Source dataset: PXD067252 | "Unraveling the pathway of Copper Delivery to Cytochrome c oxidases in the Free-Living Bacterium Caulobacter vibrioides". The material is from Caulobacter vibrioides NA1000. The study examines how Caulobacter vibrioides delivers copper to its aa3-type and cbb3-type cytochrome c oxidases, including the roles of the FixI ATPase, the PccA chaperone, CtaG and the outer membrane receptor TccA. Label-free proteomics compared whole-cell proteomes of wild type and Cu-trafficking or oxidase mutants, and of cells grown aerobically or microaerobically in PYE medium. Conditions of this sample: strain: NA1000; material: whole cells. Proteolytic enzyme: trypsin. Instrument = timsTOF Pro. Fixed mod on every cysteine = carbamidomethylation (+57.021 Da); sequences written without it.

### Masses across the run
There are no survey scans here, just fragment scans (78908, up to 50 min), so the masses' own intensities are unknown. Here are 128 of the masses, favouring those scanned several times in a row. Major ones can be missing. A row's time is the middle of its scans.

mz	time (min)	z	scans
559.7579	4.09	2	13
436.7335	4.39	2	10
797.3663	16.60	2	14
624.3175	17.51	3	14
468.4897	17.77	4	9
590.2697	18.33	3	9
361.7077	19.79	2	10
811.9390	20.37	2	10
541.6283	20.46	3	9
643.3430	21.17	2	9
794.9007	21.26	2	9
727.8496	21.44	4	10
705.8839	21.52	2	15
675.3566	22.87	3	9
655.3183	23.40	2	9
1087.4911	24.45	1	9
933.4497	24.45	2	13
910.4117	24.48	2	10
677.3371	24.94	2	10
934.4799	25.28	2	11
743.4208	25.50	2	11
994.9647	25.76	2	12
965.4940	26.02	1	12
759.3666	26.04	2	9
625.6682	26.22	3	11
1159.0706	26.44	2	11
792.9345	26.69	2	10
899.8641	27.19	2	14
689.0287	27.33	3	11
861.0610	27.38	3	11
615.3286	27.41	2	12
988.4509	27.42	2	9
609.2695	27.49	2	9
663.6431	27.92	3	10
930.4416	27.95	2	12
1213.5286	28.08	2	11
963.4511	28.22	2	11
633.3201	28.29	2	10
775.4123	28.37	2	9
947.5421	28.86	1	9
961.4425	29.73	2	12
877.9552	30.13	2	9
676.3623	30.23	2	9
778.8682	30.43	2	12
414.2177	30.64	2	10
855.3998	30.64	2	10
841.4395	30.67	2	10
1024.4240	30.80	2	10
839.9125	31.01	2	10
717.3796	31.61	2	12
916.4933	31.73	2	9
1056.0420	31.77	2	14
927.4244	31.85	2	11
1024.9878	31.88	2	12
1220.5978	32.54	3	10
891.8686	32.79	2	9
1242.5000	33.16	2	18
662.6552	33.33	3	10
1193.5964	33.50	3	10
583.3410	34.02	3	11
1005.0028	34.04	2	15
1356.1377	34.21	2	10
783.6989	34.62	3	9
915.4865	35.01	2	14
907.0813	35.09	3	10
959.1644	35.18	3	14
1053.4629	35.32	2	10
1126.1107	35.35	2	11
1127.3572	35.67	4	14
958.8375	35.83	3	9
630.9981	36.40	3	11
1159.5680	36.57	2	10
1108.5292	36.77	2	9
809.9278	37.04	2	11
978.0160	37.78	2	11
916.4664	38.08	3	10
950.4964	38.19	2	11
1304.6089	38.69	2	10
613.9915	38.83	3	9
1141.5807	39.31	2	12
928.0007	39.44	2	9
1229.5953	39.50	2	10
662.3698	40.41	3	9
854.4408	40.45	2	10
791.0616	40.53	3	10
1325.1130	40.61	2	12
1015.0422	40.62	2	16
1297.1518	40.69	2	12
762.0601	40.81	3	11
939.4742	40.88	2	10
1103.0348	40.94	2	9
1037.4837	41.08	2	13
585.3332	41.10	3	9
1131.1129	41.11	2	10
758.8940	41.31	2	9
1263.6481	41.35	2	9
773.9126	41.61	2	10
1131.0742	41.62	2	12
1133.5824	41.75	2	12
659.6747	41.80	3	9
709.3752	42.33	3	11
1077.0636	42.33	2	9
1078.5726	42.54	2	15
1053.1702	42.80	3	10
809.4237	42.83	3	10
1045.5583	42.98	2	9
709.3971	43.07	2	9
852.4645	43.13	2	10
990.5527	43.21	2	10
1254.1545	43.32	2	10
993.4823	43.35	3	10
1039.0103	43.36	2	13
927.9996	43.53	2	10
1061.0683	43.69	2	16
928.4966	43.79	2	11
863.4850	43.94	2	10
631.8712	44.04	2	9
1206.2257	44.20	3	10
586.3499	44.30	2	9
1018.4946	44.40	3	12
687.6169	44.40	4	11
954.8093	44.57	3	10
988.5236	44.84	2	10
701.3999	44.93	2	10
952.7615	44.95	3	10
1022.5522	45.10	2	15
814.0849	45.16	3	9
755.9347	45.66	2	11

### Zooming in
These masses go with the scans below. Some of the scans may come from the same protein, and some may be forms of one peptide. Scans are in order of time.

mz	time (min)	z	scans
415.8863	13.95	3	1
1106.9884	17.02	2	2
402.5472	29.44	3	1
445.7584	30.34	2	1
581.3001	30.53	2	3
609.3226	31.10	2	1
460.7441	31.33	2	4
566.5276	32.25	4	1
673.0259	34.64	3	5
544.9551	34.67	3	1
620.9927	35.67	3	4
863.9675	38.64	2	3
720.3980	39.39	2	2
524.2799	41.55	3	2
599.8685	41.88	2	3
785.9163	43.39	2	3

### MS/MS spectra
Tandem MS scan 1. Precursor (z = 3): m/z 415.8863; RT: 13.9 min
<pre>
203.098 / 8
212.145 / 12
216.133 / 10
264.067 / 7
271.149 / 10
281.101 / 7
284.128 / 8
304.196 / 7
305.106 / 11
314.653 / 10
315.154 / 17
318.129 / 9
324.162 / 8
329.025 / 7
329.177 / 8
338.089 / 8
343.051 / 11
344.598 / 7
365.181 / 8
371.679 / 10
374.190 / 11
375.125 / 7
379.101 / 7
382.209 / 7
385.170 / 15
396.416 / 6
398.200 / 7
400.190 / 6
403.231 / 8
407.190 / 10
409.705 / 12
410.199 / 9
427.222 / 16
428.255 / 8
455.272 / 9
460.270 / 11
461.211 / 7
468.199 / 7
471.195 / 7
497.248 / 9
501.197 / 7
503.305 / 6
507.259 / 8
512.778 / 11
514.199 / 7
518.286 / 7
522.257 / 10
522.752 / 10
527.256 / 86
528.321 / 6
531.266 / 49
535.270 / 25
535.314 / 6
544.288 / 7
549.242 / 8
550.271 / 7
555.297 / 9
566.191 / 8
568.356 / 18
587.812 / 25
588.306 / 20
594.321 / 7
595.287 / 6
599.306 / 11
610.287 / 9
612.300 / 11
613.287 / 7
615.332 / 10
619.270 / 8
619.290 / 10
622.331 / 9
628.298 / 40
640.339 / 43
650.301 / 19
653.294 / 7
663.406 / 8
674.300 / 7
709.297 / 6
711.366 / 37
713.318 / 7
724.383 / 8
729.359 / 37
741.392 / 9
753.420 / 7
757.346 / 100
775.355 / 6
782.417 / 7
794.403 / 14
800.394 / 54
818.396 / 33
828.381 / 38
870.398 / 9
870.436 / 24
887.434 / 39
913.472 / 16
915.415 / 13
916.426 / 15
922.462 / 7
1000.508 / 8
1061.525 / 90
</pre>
Putative peptide: ALSRPADTEASK
Certainty: firm
Assigned peaks: 216.133 [y2-H2O]; 385.170 [PADT internal]; 398.200 [b8-NH3 2+]; 409.705 [y8 2+]; 428.255 [b4]; 522.257 [y10-H2O 2+]; 522.752 [y10-NH3 2+]; 531.266 [y10 2+]; 535.270 [y5]; 550.271 [b11 2+]; 587.812 [y11 2+]; 650.301 [y6]; 711.366 [b7]; 794.403 [b8-H2O]; 800.394 [y8-H2O]; 818.396 [y8]; 1061.525 [y10]

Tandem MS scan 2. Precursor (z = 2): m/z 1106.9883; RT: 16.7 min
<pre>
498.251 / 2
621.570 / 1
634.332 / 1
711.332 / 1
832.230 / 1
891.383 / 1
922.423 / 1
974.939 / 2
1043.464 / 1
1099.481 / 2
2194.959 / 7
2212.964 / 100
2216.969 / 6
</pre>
Putative peptide: EHHDHGAPSHITHSGDAHDR
Certainty: tentative
Assigned peaks: 498.251 [y4]; 2212.964 [prec]

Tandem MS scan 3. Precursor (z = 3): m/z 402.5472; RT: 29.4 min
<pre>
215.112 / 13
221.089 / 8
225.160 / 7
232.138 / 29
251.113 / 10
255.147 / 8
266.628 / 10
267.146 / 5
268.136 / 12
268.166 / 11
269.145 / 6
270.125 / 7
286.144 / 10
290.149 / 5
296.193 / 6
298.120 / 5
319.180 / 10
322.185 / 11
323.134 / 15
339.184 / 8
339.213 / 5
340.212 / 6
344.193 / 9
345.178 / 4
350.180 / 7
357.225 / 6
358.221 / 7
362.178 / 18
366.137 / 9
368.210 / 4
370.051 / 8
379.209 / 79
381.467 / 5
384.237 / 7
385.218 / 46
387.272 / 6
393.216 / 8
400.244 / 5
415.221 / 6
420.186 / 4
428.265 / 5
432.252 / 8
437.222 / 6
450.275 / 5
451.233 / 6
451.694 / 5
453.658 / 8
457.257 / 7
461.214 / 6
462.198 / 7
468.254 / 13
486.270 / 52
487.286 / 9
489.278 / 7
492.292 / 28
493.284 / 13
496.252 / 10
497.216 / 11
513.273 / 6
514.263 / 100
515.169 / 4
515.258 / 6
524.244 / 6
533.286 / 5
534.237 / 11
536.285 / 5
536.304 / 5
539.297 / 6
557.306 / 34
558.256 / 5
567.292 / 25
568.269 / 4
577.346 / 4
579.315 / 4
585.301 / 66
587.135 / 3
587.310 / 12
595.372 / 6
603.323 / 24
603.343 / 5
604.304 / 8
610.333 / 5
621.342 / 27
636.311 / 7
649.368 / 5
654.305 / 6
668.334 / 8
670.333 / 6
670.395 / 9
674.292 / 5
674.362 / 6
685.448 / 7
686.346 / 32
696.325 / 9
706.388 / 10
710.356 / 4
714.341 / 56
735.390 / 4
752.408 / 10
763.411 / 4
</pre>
Putative peptide: ERVEAELFGR
Certainty: firm
Assigned peaks: 215.112 [y2-NH3]; 232.138 [y2]; 268.136 [b2-H2O]; 357.225 [a3]; 362.178 [y3-NH3]; 379.209 [y3]; 385.218 [b3]; 486.270 [a4]; 492.292 [y4]; 496.252 [b4-H2O]; 514.263 [b4]; 557.306 [a5]; 567.292 [b5-H2O]; 568.269 [b5-NH3]; 585.301 [b5]; 603.323 [y5-H2O]; 604.304 [y5-NH3]; 621.342 [y5]; 674.362 [y6-H2O]; 686.346 [a6]; 696.325 [b6-H2O]; 714.341 [b6]

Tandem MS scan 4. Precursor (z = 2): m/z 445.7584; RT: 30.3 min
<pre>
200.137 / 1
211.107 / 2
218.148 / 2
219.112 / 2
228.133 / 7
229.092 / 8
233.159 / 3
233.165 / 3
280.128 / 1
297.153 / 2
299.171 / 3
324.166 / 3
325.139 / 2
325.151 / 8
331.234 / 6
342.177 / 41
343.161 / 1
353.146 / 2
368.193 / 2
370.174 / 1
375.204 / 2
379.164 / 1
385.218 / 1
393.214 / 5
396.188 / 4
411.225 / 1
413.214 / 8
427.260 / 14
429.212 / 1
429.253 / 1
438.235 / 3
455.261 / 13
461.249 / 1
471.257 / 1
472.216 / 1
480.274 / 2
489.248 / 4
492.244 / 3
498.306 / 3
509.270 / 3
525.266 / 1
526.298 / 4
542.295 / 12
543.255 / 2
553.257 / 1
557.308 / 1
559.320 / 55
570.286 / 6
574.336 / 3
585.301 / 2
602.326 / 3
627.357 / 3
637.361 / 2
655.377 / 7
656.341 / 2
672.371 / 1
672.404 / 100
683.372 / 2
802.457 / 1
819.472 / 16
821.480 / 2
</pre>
Putative peptide: AFLNNIAK
Certainty: firm
Assigned peaks: 218.148 [y2]; 219.112 [b2]; 228.133 [LN internal]; 229.092 [NN internal]; 299.171 [NIA internal]; 331.234 [y3]; 342.177 [LNN internal]; 375.204 [FLN internal]; 413.214 [NNIA internal]; 429.212 [b4-NH3]; 455.261 [LNNI internal]; 489.248 [FLNN internal]; 542.295 [y5-NH3]; 543.255 [b5-NH3]; 559.320 [y5]; 655.377 [y6-NH3]; 656.341 [b6-NH3]; 672.404 [y6]; 819.472 [y7]

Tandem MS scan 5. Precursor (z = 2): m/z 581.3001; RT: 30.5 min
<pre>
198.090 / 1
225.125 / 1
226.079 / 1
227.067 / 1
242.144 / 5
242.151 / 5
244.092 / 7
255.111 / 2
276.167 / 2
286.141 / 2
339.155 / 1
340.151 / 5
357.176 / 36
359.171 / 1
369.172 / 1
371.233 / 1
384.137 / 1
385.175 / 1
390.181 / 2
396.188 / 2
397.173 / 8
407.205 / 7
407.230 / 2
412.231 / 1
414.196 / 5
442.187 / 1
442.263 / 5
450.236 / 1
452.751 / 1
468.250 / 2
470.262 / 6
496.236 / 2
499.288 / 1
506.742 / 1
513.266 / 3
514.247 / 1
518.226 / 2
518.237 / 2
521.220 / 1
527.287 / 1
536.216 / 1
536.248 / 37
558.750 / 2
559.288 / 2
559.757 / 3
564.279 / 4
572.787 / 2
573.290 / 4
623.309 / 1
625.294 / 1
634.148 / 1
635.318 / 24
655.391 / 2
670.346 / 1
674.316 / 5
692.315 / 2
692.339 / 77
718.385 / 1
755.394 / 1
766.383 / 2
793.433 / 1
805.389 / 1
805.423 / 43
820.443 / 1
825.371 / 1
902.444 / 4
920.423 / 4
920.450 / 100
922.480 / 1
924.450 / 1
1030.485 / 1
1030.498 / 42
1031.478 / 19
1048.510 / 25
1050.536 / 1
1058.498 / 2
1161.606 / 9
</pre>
Putative peptide: IQDLGVEMTR
Certainty: firm
Assigned peaks: 225.125 [b2-NH3]; 242.151 [b2]; 244.092 [QD internal]; 276.167 [y2]; 286.141 [DLG internal]; 340.151 [b3-NH3]; 357.176 [b3]; 390.181 [y3-NH3]; 407.205 [y3]; 414.196 [QDLG internal]; 442.263 [a4]; 470.262 [b4]; 499.288 [a5]; 518.237 [y4-H2O]; 527.287 [b5]; 536.248 [y4]; 572.787 [prec-NH3 2+]; 635.318 [y5]; 692.339 [y6]; 755.394 [b7]; 805.423 [y7]; 902.444 [y8-H2O]; 920.450 [y8]; 1030.498 [y9-H2O]; 1031.478 [y9-NH3]; 1048.510 [y9]

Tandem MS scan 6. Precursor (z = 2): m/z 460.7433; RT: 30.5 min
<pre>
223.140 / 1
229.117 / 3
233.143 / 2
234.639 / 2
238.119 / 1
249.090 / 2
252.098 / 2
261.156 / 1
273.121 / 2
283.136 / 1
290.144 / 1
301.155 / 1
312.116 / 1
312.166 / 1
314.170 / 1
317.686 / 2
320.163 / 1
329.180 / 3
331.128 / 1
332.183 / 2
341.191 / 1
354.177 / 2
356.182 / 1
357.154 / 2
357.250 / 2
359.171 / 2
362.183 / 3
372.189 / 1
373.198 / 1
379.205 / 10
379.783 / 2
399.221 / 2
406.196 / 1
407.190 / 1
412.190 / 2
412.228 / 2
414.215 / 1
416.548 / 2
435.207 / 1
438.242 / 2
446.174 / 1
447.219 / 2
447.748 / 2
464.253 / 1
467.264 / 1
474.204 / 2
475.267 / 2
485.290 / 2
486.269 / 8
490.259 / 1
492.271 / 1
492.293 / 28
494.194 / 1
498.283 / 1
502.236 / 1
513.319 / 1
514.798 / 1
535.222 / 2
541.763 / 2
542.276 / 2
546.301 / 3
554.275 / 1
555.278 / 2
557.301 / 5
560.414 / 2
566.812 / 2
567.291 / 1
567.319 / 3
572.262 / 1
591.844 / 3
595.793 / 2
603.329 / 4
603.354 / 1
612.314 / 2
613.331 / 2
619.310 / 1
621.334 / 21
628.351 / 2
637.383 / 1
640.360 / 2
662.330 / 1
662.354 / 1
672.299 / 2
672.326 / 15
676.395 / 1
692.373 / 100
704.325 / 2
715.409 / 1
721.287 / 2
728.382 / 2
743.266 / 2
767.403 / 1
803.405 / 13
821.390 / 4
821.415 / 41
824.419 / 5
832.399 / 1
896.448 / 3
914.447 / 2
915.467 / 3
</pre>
Against scan 3, the neutral mass is about 285.15 Da lighter. The peaks in common include scan 3's y3, y4 and y5. Moved by the same mass: scan 3's b4 to 229.117 (b2 here).
Putative peptide: VEAELFGR
Certainty: firm
Assigned peaks: 229.117 [b2]; 261.156 [LF internal]; 314.170 [AEL internal]; 362.183 [y3-NH3]; 379.205 [y3]; 475.267 [y4-NH3]; 492.293 [y4]; 542.276 [b5]; 603.329 [y5-H2O]; 621.334 [y5]; 692.373 [y6]; 803.405 [y7-H2O]; 821.415 [y7]

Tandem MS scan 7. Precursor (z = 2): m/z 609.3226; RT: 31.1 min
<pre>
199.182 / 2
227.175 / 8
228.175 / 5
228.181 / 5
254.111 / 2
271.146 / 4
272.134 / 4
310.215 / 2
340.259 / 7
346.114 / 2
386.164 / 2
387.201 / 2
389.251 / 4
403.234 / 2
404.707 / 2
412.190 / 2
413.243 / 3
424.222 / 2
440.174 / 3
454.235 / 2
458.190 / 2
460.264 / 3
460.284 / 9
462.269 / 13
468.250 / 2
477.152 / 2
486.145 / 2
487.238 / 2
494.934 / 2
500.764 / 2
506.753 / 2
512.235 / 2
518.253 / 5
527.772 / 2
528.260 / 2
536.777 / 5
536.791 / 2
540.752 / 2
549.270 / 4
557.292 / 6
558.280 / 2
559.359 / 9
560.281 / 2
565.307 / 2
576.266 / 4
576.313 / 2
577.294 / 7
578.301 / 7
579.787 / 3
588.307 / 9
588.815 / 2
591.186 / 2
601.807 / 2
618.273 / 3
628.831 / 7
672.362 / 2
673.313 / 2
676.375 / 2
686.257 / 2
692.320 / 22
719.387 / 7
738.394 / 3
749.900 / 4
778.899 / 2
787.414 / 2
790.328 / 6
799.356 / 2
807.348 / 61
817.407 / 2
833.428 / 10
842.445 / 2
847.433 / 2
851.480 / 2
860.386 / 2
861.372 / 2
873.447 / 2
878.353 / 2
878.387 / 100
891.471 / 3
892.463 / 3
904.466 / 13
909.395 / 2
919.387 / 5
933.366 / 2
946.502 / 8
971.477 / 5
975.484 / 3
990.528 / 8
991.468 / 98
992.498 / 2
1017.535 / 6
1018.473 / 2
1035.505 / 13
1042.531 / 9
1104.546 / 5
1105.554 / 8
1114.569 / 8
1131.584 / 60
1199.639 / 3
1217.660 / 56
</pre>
Putative peptide: ILIADDDSSIR
Certainty: firm
Assigned peaks: 199.182 [a2]; 227.175 [b2]; 340.259 [b3]; 462.269 [y4]; 487.238 [y9-H2O 2+]; 577.294 [y5]; 692.320 [y6]; 790.328 [y7-NH3]; 807.348 [y7]; 878.387 [y8]; 991.468 [y9]; 1104.546 [y10]
Likely interfering peptide: ALMANCVAITR, charge 2, m/z 610.32; its peaks: 389.251 [y3]; 559.359 [y5]; 719.387 [y6]; 833.428 [y7]; 904.466 [y8]; 1035.505 [y9]

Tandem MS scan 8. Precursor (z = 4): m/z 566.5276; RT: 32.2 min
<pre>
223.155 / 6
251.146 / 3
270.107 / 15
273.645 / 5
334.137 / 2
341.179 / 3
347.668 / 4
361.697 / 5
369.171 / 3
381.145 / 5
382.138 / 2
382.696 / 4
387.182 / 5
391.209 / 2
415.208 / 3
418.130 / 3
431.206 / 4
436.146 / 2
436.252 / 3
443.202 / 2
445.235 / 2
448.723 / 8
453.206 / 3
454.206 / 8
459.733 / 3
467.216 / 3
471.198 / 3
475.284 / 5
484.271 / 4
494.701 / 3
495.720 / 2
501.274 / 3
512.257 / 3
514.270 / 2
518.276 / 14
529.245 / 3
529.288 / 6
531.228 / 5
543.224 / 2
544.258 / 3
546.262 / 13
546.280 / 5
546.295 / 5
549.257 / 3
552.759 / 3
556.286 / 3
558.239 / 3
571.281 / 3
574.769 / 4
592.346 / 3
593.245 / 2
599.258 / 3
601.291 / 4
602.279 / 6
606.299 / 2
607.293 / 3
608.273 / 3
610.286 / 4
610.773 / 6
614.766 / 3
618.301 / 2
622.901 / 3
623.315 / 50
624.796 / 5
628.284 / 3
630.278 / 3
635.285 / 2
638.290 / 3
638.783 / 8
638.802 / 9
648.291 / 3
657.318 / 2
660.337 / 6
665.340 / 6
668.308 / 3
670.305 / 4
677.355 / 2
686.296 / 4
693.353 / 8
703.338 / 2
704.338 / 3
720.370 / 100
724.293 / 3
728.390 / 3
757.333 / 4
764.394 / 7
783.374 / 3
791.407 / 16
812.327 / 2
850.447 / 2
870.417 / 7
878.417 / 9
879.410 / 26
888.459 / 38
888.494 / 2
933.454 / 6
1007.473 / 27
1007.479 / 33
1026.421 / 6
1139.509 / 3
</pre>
Putative peptide: HLASHFADQPDGVPAPGLYDR
Certainty: firm
Assigned peaks: 223.155 [a2]; 251.146 [b2]; 270.107 [PDG internal]; 273.645 [b5 2+]; 382.696 [b7 2+]; 391.209 [b4-H2O]; 431.206 [b8-H2O 2+]; 443.202 [ASHF internal]; 453.206 [y3]; 471.198 [HFAD internal]; 495.720 [b9-NH3 2+]; 514.270 [y10-NH3 2+]; 544.258 [b10-NH3 2+]; 546.280 [b5]; 549.257 [y4-NH3]; 552.759 [b10 2+]; 571.281 [y11-H2O 2+]; 606.299 [y5-NH3]; 610.286 [b11 2+]; 623.315 [y5]; 630.278 [b12-NH3 2+]; 638.783 [b12 2+]; 693.353 [b6]; 703.338 [y6-NH3]; 720.370 [y6]; 764.394 [b7]; 791.407 [y7]; 879.410 [b8]; 888.459 [y8]; 1007.473 [b9]

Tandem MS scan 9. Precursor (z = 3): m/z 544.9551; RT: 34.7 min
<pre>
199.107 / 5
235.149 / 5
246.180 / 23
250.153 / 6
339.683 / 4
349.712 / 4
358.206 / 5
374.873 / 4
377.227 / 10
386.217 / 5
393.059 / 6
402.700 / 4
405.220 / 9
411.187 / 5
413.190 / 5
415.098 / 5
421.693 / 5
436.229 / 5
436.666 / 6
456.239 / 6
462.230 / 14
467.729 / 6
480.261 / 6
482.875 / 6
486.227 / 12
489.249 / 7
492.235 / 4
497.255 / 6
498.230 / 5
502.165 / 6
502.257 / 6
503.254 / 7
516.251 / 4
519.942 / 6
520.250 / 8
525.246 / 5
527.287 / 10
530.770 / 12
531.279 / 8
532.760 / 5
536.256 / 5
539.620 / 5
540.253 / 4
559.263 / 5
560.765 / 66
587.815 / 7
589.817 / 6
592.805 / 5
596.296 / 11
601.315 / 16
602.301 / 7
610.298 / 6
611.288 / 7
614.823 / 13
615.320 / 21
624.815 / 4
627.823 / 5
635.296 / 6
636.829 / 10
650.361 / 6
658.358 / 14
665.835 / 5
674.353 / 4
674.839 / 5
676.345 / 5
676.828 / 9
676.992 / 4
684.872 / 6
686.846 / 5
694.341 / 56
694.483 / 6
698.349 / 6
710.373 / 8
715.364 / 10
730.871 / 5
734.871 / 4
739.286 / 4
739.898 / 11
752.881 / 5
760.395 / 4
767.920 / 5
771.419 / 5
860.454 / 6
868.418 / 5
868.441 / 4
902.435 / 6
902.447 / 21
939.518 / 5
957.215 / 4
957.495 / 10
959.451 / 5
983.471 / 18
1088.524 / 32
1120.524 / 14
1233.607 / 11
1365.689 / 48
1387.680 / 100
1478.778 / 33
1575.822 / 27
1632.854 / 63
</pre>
Putative peptide: GPLHDRPEWLADVK
Certainty: firm
Assigned peaks: 246.180 [y2]; 250.153 [b3-H2O]; 377.227 [a4]; 405.220 [b4]; 498.230 [DRPE internal]; 520.250 [b5]; 536.256 [b9-NH3 2+]; 592.805 [b10-NH3 2+]; 601.315 [b10 2+]; 614.823 [y10 2+]; 627.823 [b11-H2O 2+]; 636.829 [b11 2+]; 674.353 [y11-H2O 2+]; 674.839 [y11-NH3 2+]; 676.345 [b6]; 694.341 [b12 2+]; 734.871 [b13-H2O 2+]; 739.898 [y12 2+]; 860.454 [y7]; 902.447 [b8]; 957.495 [y8]; 1088.524 [b9]; 1365.689 [y11]; 1387.680 [b12]; 1478.778 [y12]; 1575.822 [y13]; 1632.854 [prec]

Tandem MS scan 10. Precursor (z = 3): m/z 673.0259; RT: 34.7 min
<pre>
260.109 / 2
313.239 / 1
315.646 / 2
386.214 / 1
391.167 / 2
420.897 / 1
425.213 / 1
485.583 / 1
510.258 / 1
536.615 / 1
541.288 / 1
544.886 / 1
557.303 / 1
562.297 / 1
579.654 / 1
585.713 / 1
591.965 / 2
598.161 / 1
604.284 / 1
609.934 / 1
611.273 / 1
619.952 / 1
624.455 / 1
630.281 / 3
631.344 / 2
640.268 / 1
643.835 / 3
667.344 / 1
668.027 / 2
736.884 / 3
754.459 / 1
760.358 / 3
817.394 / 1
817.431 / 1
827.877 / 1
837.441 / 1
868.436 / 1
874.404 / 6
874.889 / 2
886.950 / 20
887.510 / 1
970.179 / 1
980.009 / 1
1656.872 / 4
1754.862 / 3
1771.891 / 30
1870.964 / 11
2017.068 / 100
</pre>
Putative peptide: RIDGPLHDRPEWLADVK
Certainty: good
Assigned peaks: 386.214 [b7-H2O 2+]; 425.213 [b4-NH3]; 557.303 [y9 2+]; 643.835 [b11 2+]; 667.344 [prec-NH3 3+]; 736.884 [b12 2+]; 1656.872 [b14]; 1754.862 [b15-NH3]; 1771.891 [b15]; 1870.964 [b16]; 2017.068 [prec]

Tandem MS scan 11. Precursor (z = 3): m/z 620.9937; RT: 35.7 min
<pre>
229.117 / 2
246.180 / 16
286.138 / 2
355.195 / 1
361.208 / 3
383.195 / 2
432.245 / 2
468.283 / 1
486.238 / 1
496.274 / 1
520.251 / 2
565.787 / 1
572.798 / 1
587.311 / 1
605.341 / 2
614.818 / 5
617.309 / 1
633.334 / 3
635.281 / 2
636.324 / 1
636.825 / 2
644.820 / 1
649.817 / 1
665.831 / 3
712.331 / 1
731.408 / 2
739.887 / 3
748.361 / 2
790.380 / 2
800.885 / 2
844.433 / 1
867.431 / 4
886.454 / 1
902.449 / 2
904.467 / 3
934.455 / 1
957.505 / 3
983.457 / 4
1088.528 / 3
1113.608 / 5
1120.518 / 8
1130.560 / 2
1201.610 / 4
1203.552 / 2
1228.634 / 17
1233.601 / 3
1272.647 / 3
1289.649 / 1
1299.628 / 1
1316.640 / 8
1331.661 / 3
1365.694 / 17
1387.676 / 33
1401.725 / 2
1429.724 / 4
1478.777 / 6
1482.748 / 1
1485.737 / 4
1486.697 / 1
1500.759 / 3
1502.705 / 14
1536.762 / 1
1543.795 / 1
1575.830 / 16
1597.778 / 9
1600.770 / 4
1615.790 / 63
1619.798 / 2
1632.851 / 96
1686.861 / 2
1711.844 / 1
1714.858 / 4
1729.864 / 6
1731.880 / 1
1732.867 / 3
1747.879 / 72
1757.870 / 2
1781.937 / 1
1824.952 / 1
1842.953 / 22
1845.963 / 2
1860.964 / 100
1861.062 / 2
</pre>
Against scan 10, this peptide measures about 156.10 Da lighter. Moved by the same mass, divided by the ion's charge: that scan's b11 2+ to 565.787 (b10 2+ here), b14 to 1500.759 (b13 here), b15 to 1615.790 (b14 here), b16 to 1714.858 (b15 here).
Putative peptide: IDGPLHDRPEWLADVK
Certainty: firm
Assigned peaks: 229.117 [b2]; 246.180 [y2]; 286.138 [b3]; 355.195 [a4]; 361.208 [y3]; 383.195 [b4]; 432.245 [y4]; 468.283 [a5]; 486.238 [WLAD internal]; 496.274 [b5]; 565.787 [b10 2+]; 605.341 [a6]; 614.818 [y10 2+]; 633.334 [b6]; 649.817 [b11-H2O 2+]; 712.331 [PEWLAD internal]; 731.408 [y6]; 739.887 [y12 2+]; 748.361 [b7]; 886.454 [b8-H2O]; 904.467 [b8]; 957.505 [y8]; 1113.608 [y9]; 1130.560 [b10]; 1228.634 [y10]; 1316.640 [b11]; 1365.694 [y11]; 1401.725 [a12]; 1429.724 [b12]; 1478.777 [y12]; 1482.748 [b13-H2O]; 1500.759 [b13]; 1575.830 [y13]; 1597.778 [b14-H2O]; 1615.790 [b14]; 1632.851 [y14]; 1686.861 [a15]; 1714.858 [b15]; 1729.864 [y15-H2O]; 1747.879 [y15]; 1860.964 [prec]

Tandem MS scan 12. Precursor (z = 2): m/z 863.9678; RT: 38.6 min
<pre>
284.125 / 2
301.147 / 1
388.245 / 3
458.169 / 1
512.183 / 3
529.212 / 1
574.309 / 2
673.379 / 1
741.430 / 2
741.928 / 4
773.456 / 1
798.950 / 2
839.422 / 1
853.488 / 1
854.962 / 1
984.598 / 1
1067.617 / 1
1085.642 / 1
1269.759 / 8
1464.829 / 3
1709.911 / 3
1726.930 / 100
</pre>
Putative peptide: MNPDAITLVVVADGRR
Certainty: firm
Assigned peaks: 284.125 [PDA internal]; 388.245 [y3]; 458.169 [b4]; 512.183 [b5-NH3]; 529.212 [b5]; 574.309 [y5]; 673.379 [y6]; 741.430 [y14 2+]; 741.928 [y14 2+ M+1]; 854.962 [prec-H2O 2+]; 984.598 [y9]; 1085.642 [y10]; 1269.759 [y12]; 1464.829 [y14-NH3]; 1726.930 [prec]

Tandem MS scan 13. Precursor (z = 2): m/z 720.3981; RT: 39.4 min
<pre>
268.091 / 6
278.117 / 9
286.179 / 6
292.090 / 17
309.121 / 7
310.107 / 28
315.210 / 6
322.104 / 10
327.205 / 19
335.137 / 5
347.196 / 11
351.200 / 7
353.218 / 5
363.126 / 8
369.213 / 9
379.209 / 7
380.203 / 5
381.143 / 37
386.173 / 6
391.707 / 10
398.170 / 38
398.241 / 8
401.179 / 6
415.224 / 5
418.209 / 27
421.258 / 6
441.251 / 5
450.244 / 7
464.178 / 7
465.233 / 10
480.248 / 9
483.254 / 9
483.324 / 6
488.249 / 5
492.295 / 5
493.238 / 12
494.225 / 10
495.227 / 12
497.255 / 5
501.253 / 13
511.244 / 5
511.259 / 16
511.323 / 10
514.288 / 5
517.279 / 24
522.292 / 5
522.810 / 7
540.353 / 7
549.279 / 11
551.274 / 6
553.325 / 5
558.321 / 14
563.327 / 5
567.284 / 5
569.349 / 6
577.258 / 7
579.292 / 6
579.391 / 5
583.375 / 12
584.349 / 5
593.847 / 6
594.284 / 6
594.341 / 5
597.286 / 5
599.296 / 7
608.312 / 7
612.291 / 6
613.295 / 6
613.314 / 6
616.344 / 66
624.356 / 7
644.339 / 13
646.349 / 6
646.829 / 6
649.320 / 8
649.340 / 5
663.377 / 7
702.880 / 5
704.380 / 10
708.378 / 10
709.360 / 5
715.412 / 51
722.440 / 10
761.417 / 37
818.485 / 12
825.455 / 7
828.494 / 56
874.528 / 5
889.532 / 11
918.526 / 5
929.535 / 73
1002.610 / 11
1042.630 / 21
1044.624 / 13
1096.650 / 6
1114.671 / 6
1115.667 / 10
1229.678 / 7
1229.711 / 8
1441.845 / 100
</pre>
Putative peptide: NPDAITLVVVADGR
Certainty: firm
Assigned peaks: 286.179 [AIT internal]; 309.121 [b3-H2O]; 310.107 [b3-NH3]; 381.143 [b4-NH3]; 398.170 [b4]; 401.179 [y4-NH3]; 418.209 [y4]; 483.254 [a5]; 493.238 [b5-H2O]; 494.225 [b5-NH3]; 511.244 [b5]; 517.279 [y5]; 594.284 [b6-H2O]; 612.291 [b6]; 616.344 [y6]; 663.377 [y13 2+]; 715.412 [y7]; 828.494 [y8]; 929.535 [y9]; 1042.630 [y10]; 1096.650 [y11-NH3]

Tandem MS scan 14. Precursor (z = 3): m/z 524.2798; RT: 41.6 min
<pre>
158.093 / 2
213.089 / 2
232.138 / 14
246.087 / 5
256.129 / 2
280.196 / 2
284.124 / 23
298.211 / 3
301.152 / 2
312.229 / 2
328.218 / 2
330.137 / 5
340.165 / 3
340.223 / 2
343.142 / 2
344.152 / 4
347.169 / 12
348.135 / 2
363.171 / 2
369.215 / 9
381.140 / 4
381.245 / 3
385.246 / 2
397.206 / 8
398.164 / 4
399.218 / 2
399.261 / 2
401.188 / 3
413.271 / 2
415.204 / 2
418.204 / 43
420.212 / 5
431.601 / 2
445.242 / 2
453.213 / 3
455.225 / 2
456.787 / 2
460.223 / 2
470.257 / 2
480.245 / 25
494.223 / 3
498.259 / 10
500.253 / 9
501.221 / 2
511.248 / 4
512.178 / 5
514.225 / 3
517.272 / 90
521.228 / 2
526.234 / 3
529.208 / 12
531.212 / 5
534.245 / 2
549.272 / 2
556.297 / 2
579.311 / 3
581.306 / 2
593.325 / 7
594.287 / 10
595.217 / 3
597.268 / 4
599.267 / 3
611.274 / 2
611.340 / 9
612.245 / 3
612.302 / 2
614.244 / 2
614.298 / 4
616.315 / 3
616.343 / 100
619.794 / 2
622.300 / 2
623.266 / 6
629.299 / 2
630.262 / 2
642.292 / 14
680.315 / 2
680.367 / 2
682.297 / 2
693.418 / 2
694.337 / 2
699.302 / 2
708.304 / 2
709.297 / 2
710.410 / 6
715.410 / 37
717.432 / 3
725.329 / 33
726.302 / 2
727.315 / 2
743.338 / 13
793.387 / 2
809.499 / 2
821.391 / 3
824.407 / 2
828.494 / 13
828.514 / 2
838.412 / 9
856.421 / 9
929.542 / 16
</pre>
Relative to scan 13, this peptide measures about 131.04 Da heavier. Recurring here: that scan's y4, y5, y6, y7, y8 and y9. Shifted by that mass: scan 13's b4 to 529.208 (b5 here), b5 to 642.292 (b6 here), b6 to 743.338 (b7 here).
Putative peptide: MNPDAITLVVVADGR
Certainty: firm
Assigned peaks: 158.093 [y1-NH3]; 213.089 [PD internal]; 232.138 [y2]; 284.124 [PDA internal]; 298.211 [VVV internal]; 312.229 [LVV internal]; 330.137 [y3-NH3]; 343.142 [b3]; 347.169 [y3]; 397.206 [PDAI internal]; 399.261 [AITL internal]; 418.204 [y4]; 498.259 [PDAIT internal]; 512.178 [b5-NH3]; 517.272 [y5]; 529.208 [b5]; 611.340 [PDAITL internal]; 614.298 [a6]; 616.343 [y6]; 642.292 [b6]; 715.410 [y7]; 725.329 [b7-H2O]; 743.338 [b7]; 828.494 [y8]; 838.412 [b8-H2O]; 856.421 [b8]; 929.542 [y9]

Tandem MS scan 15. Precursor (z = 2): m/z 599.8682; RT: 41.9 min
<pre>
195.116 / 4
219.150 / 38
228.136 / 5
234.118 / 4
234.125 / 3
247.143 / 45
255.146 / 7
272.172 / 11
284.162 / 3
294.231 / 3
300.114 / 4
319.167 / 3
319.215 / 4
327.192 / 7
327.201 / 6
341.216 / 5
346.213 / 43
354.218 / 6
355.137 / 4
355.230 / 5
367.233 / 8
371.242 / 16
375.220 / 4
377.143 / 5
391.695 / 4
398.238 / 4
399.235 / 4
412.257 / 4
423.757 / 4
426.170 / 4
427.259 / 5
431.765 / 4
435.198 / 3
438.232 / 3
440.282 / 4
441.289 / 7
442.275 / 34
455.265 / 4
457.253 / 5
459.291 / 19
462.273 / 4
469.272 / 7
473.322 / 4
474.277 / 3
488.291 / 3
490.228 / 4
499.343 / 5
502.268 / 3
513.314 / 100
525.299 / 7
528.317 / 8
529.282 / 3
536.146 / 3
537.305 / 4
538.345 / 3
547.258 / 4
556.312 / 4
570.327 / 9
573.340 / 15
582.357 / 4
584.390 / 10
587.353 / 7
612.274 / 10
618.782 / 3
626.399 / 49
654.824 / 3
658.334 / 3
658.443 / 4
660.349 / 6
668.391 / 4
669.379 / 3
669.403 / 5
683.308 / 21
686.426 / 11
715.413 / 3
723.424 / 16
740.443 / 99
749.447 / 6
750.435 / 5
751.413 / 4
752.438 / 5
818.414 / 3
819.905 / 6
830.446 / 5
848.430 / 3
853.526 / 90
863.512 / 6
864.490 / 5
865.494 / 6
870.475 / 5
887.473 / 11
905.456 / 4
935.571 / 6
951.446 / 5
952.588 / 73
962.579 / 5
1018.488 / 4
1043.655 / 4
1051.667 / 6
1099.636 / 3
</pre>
Putative peptide: FVVINLAAVPR
Certainty: firm
Assigned peaks: 219.150 [a2]; 228.136 [IN internal]; 247.143 [b2]; 255.146 [y2-NH3]; 272.172 [y2]; 327.201 [VIN internal]; 341.216 [INL internal]; 346.213 [b3]; 354.218 [y3-NH3]; 371.242 [y3]; 412.257 [INLA internal]; 427.259 [y8 2+]; 441.289 [b4-H2O]; 442.275 [y4]; 459.291 [b4]; 513.314 [y5]; 556.312 [b5-NH3]; 573.340 [b5]; 626.399 [y6]; 669.403 [b6-NH3]; 686.426 [b6]; 723.424 [y7-NH3]; 740.443 [y7]; 853.526 [y8]; 935.571 [y9-NH3]; 952.588 [y9]; 1051.667 [y10]

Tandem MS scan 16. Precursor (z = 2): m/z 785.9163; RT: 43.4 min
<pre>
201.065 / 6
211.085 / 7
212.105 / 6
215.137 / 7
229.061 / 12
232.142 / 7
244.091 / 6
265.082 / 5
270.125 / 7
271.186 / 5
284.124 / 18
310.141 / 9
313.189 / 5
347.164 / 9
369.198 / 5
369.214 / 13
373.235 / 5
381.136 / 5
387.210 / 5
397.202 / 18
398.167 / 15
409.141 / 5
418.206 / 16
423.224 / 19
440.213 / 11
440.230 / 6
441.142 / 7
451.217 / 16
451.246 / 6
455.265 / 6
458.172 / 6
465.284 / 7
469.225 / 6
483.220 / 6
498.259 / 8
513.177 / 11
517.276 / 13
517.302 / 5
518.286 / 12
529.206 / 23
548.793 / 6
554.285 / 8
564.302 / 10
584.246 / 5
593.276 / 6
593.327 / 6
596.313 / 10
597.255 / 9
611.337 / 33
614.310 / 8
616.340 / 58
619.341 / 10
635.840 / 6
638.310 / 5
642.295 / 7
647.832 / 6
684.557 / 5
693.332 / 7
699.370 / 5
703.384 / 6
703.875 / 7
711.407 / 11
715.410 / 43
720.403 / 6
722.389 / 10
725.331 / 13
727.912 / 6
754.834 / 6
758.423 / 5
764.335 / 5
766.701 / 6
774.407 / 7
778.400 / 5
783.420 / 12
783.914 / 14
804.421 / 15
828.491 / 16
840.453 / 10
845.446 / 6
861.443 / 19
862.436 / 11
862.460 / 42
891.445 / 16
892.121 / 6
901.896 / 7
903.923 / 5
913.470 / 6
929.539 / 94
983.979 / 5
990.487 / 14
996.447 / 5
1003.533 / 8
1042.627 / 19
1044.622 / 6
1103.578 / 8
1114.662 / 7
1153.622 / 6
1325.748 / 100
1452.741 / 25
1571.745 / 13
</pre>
Same neutral mass as scan 14, in a different charge state, but 2 min later. Recurring here: that scan's y2, y3, y4, y5, y6, y7, y8 and y9.
Putative peptide: MNPDAITLVVVADGR
Certainty: firm
Assigned peaks: 229.061 [b2-NH3]; 232.142 [y2]; 244.091 [ADG internal]; 284.124 [PDA internal]; 347.164 [y3]; 398.167 [NPDA internal]; 418.206 [y4]; 441.142 [b4-NH3]; 458.172 [b4]; 498.259 [PDAIT internal]; 517.276 [y5]; 529.206 [b5]; 611.337 [PDAITL internal]; 616.340 [y6]; 642.295 [b6]; 715.410 [y7]; 720.403 [y14 2+]; 725.331 [b7-H2O]; 828.491 [y8]; 929.539 [y9]; 1042.627 [y10]; 1153.622 [b11]; 1325.748 [y13]

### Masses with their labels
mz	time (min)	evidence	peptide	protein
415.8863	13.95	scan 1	ALSRPADTEASK	ntrC
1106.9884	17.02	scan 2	EHHDHGAPSHITHSGDAHDR (uncertain)	Host cell attachment protein (A0A0H3CAZ2), if the peptide is right
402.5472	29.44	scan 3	ERVEAELFGR	ntrC
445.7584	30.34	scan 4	AFLNNIAK	Host cell attachment protein (A0A0H3CAZ2)
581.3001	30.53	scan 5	IQDLGVEMTR	ntrC
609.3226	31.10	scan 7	ILIADDDSSIR	ntrC
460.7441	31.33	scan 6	VEAELFGR	ntrC
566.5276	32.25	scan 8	HLASHFADQPDGVPAPGLYDR	ntrC
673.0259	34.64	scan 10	RIDGPLHDRPEWLADVK	Host cell attachment protein (A0A0H3CAZ2)
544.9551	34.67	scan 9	GPLHDRPEWLADVK	Host cell attachment protein (A0A0H3CAZ2)
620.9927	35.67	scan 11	IDGPLHDRPEWLADVK	Host cell attachment protein (A0A0H3CAZ2)
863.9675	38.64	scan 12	MNPDAITLVVVADGRR	Host cell attachment protein (A0A0H3CAZ2)
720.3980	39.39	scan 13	NPDAITLVVVADGR	Host cell attachment protein (A0A0H3CAZ2)
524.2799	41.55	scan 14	MNPDAITLVVVADGR	Host cell attachment protein (A0A0H3CAZ2)
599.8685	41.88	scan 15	FVVINLAAVPR	ntrC
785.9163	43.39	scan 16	MNPDAITLVVVADGR	Host cell attachment protein (A0A0H3CAZ2)

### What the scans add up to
- Scans 1, 3, 5, 6, 7, 8 and 15: 7 peptides of DNA-binding transcriptional regulator NtrC (ntrC, A0A0H3C8A1). These scans cover residues 8-18, 120-131, 196-216, 402-422 and 461-470 of its 473 residues.
- Scans 4, 9, 10, 11, 12, 13, 14 and 16: 7 peptides of Host cell attachment protein (CCNA_02604, A0A0H3CAZ2). These scans cover residues 1-16, 24-40 and 64-71 of its 138 residues. Scan 2 may belong here too.